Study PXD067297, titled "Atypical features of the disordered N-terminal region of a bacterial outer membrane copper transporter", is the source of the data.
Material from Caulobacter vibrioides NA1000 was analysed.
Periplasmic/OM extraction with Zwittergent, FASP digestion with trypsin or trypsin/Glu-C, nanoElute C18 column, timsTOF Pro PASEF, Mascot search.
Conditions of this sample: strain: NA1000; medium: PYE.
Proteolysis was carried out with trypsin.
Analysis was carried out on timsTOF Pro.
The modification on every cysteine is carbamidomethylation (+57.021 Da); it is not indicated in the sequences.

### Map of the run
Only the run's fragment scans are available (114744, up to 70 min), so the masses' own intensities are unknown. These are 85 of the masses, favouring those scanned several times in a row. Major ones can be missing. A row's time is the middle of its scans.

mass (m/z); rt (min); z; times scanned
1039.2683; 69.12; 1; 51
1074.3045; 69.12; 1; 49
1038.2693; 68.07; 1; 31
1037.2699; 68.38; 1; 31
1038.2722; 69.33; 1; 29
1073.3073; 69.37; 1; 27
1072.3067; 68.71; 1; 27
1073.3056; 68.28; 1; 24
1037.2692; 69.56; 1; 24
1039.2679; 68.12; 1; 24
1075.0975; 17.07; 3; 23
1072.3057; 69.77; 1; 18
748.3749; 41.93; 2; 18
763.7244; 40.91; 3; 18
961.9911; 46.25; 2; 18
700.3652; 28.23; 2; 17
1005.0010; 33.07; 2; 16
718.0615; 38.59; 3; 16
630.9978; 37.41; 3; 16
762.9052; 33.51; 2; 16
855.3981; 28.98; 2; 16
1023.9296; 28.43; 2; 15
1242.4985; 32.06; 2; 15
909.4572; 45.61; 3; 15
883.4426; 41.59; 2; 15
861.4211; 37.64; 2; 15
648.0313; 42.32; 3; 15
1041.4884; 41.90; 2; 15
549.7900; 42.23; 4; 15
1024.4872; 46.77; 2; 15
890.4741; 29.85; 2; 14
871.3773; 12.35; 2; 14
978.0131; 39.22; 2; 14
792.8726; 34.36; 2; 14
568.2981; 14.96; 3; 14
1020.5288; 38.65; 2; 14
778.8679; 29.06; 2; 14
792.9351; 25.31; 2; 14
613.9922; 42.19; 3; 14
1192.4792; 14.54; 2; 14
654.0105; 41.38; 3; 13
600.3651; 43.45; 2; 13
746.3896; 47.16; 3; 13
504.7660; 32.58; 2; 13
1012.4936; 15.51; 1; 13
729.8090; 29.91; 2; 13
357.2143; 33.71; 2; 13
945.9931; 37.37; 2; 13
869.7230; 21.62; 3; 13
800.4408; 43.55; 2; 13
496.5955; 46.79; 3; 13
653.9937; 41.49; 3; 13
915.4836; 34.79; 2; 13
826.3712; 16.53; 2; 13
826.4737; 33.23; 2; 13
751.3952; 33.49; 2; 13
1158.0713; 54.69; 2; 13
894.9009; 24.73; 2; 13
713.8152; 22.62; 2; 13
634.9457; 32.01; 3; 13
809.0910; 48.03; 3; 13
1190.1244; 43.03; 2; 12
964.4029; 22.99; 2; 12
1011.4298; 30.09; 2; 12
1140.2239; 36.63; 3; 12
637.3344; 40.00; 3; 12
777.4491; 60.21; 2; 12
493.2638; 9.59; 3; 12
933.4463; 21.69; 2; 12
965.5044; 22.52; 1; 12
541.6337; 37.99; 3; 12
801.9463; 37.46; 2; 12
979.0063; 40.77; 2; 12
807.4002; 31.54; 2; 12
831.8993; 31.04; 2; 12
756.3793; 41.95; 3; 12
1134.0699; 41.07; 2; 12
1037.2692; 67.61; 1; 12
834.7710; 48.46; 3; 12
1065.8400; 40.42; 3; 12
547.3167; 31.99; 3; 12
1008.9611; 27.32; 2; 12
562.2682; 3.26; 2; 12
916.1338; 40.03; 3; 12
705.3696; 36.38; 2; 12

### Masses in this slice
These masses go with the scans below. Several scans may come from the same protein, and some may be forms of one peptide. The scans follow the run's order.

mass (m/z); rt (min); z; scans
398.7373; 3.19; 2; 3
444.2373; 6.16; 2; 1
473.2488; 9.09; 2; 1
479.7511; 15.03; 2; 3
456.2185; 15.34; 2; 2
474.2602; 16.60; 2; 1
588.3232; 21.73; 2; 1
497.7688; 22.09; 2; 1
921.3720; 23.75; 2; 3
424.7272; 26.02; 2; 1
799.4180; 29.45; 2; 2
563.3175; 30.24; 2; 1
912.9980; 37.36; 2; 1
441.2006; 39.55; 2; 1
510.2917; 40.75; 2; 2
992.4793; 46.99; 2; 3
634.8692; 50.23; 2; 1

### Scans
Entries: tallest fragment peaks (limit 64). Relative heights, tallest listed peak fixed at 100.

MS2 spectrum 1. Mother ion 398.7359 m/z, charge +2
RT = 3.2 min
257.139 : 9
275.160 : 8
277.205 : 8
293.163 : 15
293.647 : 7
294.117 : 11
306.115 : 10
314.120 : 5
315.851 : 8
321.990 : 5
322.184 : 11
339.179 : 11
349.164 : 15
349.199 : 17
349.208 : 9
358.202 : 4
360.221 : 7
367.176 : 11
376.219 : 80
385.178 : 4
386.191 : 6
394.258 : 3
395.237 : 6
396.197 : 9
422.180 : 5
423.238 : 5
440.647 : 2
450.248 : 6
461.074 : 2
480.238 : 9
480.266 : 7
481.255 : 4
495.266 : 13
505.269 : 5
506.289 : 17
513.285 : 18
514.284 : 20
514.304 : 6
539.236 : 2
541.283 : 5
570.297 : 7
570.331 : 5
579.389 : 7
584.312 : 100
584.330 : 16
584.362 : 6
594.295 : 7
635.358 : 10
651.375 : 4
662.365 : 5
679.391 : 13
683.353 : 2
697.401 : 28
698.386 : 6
Assigned peaks: y5++ (257.139); int LAH (322.184); y7++ (349.199); y4-H2O+ (358.202); y4+ (376.219); y5-H2O+ (495.266); y5+ (513.285); y6+ (584.312); y7-H2O+ (679.391); y7+ (697.401)
Peptide matches:
1. VLAHTGAK (probable, 95%)
Protein: 2-nitropropane dioxygenase family protein (CCNA_01641, A0A0H3C7X3)

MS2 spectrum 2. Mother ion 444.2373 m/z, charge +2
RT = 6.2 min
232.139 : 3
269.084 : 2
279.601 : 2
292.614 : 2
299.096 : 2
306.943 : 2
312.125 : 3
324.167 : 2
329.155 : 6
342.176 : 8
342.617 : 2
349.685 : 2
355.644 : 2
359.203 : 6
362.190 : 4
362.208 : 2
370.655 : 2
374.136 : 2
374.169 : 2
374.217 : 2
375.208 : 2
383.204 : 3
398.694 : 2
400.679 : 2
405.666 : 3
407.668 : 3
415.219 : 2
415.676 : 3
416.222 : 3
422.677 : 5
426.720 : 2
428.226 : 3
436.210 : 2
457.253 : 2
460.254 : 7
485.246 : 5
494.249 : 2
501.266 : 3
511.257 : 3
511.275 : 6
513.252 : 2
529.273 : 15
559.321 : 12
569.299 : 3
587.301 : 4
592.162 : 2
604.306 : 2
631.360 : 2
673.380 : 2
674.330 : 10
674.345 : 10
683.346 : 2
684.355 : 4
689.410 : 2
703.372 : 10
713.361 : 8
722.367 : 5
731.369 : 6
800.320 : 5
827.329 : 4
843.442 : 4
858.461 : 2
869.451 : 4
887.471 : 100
Assigned peaks: b3-NH3+ (312.125); b3+ (329.155); y3-NH3+ (342.176); y3+ (359.203); b4+ (428.226); y4+ (460.254); b5-H2O+ (511.257); b5+ (529.273); y5+ (559.321); y6+ (674.345); b7+ (713.361); prec+ (887.471)
Peptide matches:
1. GRDVTPSR (secure, 99%)
Protein: Thiamine-monophosphate kinase (thiL, Q9A8J2)

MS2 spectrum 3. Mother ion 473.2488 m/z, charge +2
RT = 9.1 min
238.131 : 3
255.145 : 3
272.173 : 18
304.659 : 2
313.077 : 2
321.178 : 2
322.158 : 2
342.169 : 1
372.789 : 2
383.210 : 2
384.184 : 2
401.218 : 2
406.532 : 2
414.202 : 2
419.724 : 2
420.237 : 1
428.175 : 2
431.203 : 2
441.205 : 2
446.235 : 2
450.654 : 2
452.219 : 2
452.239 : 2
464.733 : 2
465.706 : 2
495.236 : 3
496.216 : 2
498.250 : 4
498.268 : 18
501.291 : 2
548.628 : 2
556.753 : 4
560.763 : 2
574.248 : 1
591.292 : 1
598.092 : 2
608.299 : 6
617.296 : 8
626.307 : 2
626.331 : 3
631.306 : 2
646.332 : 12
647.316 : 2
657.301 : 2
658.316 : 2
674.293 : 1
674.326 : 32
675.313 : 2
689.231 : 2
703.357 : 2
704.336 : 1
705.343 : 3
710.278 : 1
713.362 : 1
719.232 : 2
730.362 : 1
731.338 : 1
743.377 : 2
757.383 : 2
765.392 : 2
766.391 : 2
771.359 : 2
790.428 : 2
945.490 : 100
Assigned peaks: y2-NH3+ (255.145); y2+ (272.173); y5-H2O++ (304.659); y3-H2O+ (383.210); y3-NH3+ (384.184); y3+ (401.218); a3+ (420.237); b3-NH3+ (431.203); int QPEP (452.219); prec-NH3++ (464.733); y4+ (498.268); y5+ (626.331); a5+ (646.332); b5-NH3+ (657.301); b5+ (674.326); y6-NH3+ (765.392); prec+ (945.490)
Peptide matches:
1. YRQPEPR (probable, 95%)
Protein: Thiamine-monophosphate kinase (thiL, Q9A8J2)

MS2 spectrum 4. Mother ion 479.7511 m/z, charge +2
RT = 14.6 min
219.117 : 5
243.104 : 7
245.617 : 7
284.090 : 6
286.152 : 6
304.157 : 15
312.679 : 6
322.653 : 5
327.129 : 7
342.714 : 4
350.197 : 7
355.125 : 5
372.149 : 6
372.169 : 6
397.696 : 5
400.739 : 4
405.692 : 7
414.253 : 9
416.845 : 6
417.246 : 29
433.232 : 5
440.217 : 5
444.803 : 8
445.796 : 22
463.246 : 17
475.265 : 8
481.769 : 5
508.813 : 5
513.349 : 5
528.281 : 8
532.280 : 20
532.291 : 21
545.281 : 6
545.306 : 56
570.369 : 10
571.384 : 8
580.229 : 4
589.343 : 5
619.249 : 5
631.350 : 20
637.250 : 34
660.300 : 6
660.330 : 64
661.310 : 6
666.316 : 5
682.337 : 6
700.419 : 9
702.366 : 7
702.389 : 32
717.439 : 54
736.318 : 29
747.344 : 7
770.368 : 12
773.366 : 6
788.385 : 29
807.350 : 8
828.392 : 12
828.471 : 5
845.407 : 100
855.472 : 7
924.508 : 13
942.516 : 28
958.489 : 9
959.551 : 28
Assigned peaks: y2-H2O+ (286.152); y2+ (304.157); int QDQ (372.149); y3+ (417.246); y4-NH3+ (528.281); y4+ (545.306); y5+ (660.330); y6-H2O+ (770.368); y6+ (788.385); y7-NH3+ (828.392); y7+ (845.407); prec+ (958.489)
Peptide matches:
1. LGQDQIER (secure, 99%)
Protein: Phosphohydrolase, Icc family (CCNA_01216, A0A0H3C7L2)

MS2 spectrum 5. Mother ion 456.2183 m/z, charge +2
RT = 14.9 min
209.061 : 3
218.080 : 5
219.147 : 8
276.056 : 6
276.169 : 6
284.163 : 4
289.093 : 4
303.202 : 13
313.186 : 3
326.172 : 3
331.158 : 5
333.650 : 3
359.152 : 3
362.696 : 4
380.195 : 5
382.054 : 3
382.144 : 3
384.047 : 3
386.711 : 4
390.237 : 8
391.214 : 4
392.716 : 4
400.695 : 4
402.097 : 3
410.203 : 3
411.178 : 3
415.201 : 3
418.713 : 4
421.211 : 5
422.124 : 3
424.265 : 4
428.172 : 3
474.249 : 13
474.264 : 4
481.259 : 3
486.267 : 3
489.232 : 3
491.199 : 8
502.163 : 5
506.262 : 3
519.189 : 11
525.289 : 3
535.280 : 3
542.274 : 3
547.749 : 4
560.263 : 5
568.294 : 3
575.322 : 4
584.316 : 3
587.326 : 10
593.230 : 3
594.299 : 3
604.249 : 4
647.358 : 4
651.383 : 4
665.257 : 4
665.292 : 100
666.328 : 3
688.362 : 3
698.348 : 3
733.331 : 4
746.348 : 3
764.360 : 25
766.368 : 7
Assigned peaks: a2+ (219.147); y3+ (303.202); y4+ (390.237); y6+ (665.292); y7-H2O+ (746.348); y7+ (764.360)
Peptide matches:
1. FVCDSGVK (secure, 98%)
Protein: 2-nitropropane dioxygenase family protein (CCNA_01641, A0A0H3C7X3)

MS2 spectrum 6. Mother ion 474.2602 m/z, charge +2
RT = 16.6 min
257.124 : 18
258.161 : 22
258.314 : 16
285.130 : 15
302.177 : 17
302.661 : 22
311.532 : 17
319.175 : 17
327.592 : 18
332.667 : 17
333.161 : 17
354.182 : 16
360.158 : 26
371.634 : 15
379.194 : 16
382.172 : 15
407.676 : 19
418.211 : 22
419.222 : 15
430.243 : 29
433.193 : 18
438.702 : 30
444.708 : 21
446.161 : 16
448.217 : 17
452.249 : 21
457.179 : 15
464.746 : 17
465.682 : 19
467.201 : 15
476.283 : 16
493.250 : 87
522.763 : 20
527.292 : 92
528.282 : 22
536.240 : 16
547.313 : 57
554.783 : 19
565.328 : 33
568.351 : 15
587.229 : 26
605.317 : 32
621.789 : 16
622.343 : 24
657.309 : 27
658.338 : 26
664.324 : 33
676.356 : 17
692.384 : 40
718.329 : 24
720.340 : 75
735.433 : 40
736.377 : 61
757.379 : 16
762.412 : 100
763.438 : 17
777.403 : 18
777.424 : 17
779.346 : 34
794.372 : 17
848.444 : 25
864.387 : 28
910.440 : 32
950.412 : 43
Assigned peaks: y4+ (476.283); y5+ (547.313); y6+ (676.356); y7+ (777.403)
Peptide matches:
1. AVTEATLSR (probable, 90%)
Protein: AtzE family amidohydrolase (CCNA_02696, A0A0H3CAH9)

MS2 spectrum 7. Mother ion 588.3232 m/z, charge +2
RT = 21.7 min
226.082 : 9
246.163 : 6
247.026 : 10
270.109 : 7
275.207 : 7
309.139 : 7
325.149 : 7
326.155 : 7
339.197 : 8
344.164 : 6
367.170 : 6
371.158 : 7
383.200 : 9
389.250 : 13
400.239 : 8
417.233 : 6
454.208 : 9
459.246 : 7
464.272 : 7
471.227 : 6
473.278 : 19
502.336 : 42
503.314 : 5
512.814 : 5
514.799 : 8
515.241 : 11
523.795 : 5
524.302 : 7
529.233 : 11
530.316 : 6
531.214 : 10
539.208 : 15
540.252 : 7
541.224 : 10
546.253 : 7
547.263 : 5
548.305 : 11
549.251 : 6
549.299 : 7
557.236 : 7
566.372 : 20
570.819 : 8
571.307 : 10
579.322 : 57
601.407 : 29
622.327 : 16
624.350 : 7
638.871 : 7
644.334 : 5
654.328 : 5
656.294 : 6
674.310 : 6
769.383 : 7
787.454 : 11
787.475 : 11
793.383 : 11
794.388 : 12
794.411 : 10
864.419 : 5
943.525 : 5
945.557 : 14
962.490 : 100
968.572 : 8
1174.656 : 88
Assigned peaks: b3-H2O+ (270.109); y2+ (275.207); b4-H2O+ (371.158); y3+ (389.250); y8-H2O++ (464.272); y8++ (473.278); y4+ (502.336); y9-H2O++ (514.799); y9++ (523.795); b5-H2O+ (557.236); prec-H2O++ (579.322); y5+ (601.407); b6-H2O+ (656.294); b6+ (674.310); b7-H2O+ (769.383); y6+ (787.475); y8+ (945.557)
Peptide matches:
1. ETGTWVLNKK (secure, 99%)
Protein: 2-nitropropane dioxygenase family protein (CCNA_01641, A0A0H3C7X3)

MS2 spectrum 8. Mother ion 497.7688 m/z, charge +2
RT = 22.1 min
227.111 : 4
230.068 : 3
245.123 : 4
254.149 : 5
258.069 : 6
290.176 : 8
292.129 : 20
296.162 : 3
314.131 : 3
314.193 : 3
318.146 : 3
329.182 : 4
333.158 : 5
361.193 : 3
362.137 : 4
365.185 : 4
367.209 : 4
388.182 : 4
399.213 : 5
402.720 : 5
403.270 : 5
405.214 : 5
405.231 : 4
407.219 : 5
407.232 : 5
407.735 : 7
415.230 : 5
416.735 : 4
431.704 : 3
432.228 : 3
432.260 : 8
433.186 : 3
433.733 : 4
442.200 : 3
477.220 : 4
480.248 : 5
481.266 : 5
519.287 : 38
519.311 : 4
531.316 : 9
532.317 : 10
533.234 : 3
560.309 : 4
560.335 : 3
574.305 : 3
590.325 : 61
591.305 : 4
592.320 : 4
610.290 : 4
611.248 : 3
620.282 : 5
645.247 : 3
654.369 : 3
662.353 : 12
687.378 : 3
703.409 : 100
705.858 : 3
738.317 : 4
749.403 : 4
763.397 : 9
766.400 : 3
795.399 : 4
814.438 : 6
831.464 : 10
Assigned peaks: y2-NH3+ (245.123); b2+ (292.129); int ASAV (329.182); b3-NH3+ (388.182); b3+ (405.214); y8-H2O++ (407.232); y4-NH3+ (415.230); y4+ (432.260); y5+ (519.287); y6+ (590.325); y7+ (703.409); y8-NH3+ (814.438); y8+ (831.464)
Peptide matches:
1. YQLASAVSR (secure, 99%)
Protein: 2-nitropropane dioxygenase family protein (CCNA_01641, A0A0H3C7X3)

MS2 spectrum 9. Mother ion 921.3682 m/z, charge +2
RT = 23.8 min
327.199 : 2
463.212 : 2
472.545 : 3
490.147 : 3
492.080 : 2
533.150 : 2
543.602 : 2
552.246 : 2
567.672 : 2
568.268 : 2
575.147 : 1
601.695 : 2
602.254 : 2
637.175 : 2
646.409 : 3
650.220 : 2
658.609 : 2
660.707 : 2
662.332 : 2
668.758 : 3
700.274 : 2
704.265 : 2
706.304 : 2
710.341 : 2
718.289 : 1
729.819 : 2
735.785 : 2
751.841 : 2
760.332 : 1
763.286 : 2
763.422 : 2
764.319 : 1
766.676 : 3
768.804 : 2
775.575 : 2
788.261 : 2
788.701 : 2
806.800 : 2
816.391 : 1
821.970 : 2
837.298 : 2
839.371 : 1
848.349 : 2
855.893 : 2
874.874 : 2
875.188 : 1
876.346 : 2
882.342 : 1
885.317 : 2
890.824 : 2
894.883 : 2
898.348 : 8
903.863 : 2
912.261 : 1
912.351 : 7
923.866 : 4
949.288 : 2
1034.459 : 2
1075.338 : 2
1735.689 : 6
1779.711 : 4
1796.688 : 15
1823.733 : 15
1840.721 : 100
Assigned peaks: nothing assigned
Peptide matches: not identified

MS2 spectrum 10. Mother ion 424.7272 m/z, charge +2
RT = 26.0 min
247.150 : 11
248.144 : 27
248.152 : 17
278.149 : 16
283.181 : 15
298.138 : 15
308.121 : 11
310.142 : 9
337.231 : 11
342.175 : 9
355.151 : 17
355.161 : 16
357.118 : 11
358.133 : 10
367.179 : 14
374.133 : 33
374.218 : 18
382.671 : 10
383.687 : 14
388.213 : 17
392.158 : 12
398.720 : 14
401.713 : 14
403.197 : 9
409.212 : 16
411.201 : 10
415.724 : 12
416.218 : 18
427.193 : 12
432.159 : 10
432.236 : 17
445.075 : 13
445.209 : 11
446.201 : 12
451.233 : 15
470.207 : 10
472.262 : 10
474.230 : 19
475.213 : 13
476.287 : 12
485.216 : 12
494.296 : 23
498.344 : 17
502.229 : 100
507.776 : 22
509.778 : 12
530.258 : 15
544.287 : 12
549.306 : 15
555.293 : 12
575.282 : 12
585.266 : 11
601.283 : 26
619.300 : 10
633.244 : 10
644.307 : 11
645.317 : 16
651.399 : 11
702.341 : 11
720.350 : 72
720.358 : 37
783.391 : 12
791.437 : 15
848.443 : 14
Assigned peaks: nothing assigned
Peptide matches: unidentified

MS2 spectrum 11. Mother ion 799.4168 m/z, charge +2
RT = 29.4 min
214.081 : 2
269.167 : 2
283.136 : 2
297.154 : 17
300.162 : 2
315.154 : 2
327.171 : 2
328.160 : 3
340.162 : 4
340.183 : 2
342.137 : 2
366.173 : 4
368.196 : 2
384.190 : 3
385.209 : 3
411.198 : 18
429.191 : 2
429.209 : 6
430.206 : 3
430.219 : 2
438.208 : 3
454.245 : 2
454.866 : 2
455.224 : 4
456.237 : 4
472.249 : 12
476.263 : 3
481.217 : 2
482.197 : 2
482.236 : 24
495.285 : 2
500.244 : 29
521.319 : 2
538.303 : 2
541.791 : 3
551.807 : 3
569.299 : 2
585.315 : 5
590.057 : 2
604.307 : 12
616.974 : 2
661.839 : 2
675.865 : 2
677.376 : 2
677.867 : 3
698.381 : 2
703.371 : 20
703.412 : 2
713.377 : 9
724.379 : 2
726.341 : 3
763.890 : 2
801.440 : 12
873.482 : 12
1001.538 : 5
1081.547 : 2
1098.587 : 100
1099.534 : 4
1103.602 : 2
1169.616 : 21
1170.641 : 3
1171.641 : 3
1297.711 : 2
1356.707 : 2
Assigned peaks: b4-H2O+ (283.136); int APQ (297.154); b5-H2O+ (340.162); b6-H2O+ (411.198); b6+ (429.209); a7+ (472.249); b7-H2O+ (482.236); b7+ (500.244); y12++ (585.315); y6+ (604.307); y15++ (677.867); y7+ (703.371); y16++ (713.377); y17++ (763.890); y9+ (873.482); y10+ (1001.538); y11-NH3+ (1081.547); y11+ (1098.587); y12+ (1169.616); y14+ (1297.711)
Peptide matches:
1. ATAGGAAPQAVVEAAASR (secure, 99%)
Protein: Type II secretion pathway protein M (CCNA_00181, A0A0H3C2Y8)

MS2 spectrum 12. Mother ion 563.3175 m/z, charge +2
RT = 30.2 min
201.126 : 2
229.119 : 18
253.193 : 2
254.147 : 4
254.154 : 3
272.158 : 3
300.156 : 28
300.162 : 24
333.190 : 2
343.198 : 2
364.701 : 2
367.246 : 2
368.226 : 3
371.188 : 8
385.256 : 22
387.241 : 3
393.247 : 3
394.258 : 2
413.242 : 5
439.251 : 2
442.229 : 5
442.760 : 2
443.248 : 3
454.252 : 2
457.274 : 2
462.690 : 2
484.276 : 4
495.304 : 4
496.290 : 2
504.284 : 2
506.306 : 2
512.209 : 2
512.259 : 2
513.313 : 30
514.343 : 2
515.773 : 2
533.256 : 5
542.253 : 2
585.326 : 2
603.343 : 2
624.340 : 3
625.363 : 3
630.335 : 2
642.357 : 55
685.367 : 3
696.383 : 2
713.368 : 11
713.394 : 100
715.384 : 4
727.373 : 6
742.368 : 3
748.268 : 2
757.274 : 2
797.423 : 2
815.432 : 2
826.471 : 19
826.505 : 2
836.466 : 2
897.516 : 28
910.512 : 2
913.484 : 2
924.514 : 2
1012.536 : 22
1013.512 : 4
Assigned peaks: a2+ (201.126); b2+ (229.119); a3+ (272.158); b3+ (300.156); y3-H2O+ (367.246); y3-NH3+ (368.226); y3+ (385.256); b4+ (413.242); int LAEQ (442.229); b5+ (484.276); y4-H2O+ (495.304); y4-NH3+ (496.290); y4+ (513.313); y5-H2O+ (624.340); y5+ (642.357); y6+ (713.394); y7+ (826.471); y8+ (897.516); y9+ (1012.536)
Peptide matches:
1. LDALAEQPLR (secure, 99%)
Protein: AtzE family amidohydrolase (CCNA_02696, A0A0H3CAH9)

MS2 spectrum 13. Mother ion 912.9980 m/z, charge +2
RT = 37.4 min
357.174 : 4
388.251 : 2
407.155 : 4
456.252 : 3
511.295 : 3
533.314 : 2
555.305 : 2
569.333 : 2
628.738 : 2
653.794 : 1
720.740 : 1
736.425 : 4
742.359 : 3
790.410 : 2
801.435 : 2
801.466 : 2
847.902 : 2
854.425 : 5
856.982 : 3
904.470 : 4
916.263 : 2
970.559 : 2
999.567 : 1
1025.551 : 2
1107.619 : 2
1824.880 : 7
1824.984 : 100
Assigned peaks: b4+ (357.174); y4+ (388.251); b5+ (456.252); b6+ (555.305); b16++ (790.410); prec-NH3++ (904.470); y10+ (970.559); b10+ (1025.551); y11+ (1107.619); prec+ (1824.984)
Peptide matches:
1. DAGIVVYHAVPTVDAAVK (probable, 90%)
Protein: 2-nitropropane dioxygenase family protein (CCNA_01641, A0A0H3C7X3)

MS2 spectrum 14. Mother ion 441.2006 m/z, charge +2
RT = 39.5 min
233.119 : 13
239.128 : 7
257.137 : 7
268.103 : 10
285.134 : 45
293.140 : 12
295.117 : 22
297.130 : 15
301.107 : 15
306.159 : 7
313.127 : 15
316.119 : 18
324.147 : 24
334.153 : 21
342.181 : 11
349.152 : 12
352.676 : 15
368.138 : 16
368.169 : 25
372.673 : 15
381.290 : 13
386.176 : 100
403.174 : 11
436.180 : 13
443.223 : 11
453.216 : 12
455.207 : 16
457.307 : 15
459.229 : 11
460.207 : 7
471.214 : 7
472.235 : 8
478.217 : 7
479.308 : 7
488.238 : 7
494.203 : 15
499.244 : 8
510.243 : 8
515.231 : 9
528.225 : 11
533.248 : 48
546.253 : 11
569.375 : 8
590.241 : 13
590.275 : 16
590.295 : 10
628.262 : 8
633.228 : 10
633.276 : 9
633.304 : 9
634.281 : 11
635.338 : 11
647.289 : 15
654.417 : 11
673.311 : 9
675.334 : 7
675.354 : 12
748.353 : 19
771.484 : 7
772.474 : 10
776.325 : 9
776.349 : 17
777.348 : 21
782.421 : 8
Assigned peaks: y3+ (349.152); b3-H2O+ (368.169); int HFW (471.214); b4+ (533.248); y5+ (633.276); a6+ (748.353); b6+ (776.349)
Peptide matches:
1. TFHFWGS (probable, 90%)
Protein: M50-like Site-2 protease (CCNA_03492, A0A0H3CBQ8)

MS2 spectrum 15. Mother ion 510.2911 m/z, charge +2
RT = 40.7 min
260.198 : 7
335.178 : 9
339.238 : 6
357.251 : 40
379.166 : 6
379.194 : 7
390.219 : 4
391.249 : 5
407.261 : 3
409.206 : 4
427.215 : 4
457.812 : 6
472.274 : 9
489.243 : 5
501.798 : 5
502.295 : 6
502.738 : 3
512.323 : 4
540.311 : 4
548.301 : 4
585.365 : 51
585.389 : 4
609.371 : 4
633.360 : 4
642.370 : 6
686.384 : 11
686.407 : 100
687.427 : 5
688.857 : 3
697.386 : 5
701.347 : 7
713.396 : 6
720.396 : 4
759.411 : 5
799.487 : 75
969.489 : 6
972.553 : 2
Assigned peaks: y2+ (260.198); y3-H2O+ (339.238); y3+ (357.251); y7-H2O++ (391.249); int TLDP (427.215); y4+ (472.274); b5+ (548.301); y5+ (585.365); y6+ (686.407); y7+ (799.487)
Peptide matches:
1. GYLTLDPLK (secure, 99%)
Protein: M50-like Site-2 protease (CCNA_03492, A0A0H3CBQ8)

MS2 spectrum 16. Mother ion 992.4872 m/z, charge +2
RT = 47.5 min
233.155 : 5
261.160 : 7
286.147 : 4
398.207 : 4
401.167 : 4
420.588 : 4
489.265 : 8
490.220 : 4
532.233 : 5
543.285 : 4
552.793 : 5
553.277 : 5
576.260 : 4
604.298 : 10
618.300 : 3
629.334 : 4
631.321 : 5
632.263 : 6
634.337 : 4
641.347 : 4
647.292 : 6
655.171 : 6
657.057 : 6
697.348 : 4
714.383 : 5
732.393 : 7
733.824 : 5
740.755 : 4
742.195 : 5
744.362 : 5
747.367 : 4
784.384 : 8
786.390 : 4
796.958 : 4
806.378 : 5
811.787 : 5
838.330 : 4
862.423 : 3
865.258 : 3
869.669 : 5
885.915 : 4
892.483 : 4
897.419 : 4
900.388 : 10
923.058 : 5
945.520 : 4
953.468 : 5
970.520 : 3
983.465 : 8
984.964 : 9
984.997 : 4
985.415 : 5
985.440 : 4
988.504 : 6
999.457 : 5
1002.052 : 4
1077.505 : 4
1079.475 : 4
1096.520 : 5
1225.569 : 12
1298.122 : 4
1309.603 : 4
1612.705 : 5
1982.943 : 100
Assigned peaks: nothing assigned
Peptide matches: no confident match

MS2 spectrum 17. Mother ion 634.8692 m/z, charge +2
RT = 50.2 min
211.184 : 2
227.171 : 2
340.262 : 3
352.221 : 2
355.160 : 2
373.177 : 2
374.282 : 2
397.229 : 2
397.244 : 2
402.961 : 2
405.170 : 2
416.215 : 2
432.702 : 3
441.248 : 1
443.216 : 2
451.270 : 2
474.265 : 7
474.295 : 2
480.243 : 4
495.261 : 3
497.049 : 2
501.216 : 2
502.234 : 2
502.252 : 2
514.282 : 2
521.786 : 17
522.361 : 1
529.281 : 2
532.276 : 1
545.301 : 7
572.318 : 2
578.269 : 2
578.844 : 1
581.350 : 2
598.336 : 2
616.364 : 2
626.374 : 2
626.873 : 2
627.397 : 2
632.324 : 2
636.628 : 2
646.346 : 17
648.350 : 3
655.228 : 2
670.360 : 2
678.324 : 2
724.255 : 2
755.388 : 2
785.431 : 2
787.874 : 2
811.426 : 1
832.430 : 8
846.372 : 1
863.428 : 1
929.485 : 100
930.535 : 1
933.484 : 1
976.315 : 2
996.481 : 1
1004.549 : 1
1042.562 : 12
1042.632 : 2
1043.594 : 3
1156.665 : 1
Assigned peaks: b2+ (227.171); b3+ (340.262); y4+ (474.265); y9++ (521.786); y5+ (545.301); y6+ (646.346); y7+ (832.430); y8+ (929.485); y9+ (1042.562)
Peptide matches:
1. ILLPWTAGLER (secure, 99%)
Protein: Type II secretion pathway protein M (CCNA_00181, A0A0H3C2Y8)

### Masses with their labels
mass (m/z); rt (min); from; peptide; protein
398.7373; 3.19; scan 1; VLAHTGAK; 2-nitropropane dioxygenase family protein (A0A0H3C7X3)
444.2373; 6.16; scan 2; GRDVTPSR; thiL
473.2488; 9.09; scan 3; YRQPEPR; thiL
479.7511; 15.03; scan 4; LGQDQIER; Phosphohydrolase, Icc family (A0A0H3C7L2)
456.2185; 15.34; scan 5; FVCDSGVK; 2-nitropropane dioxygenase family protein (A0A0H3C7X3)
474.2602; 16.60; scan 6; AVTEATLSR; AtzE family amidohydrolase (A0A0H3CAH9)
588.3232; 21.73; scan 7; ETGTWVLNKK; 2-nitropropane dioxygenase family protein (A0A0H3C7X3)
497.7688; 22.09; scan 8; YQLASAVSR; 2-nitropropane dioxygenase family protein (A0A0H3C7X3)
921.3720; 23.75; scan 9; unknown; -
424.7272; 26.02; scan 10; unknown; -
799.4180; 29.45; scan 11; ATAGGAAPQAVVEAAASR; Type II secretion pathway protein M (A0A0H3C2Y8)
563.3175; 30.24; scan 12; LDALAEQPLR; AtzE family amidohydrolase (A0A0H3CAH9)
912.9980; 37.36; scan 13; DAGIVVYHAVPTVDAAVK; 2-nitropropane dioxygenase family protein (A0A0H3C7X3)
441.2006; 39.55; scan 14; TFHFWGS; M50-like Site-2 protease (A0A0H3CBQ8)
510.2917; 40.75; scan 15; GYLTLDPLK; M50-like Site-2 protease (A0A0H3CBQ8)
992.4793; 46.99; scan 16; unknown; -
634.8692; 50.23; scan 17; ILLPWTAGLER; Type II secretion pathway protein M (A0A0H3C2Y8)

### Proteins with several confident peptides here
- Scans 1, 5, 7, 8 and 13: 5 peptides of 2-nitropropane dioxygenase family protein (CCNA_01641, A0A0H3C7X3). These scans cover residues 5-12, 26-34, 82-89, 107-124 and 216-225 of its 311 residues.
- Scans 2 and 3: 2 peptides of Thiamine-monophosphate kinase (thiL, Q9A8J2). These scans cover residues 217-223 and 339-346 of its 352 residues.
- Scans 6 and 12: 2 peptides of AtzE family amidohydrolase (CCNA_02696, A0A0H3CAH9). These scans cover residues 22-30 and 251-260 of its 464 residues.
- Scans 11 and 17: 2 peptides of Type II secretion pathway protein M (CCNA_00181, A0A0H3C2Y8). These scans cover residues 74-91 and 118-128 of its 158 residues.
- Scans 14 and 15: 2 peptides of M50-like Site-2 protease (CCNA_03492, A0A0H3CBQ8). These scans cover residues 78-86 and 249-255 of its 255 residues.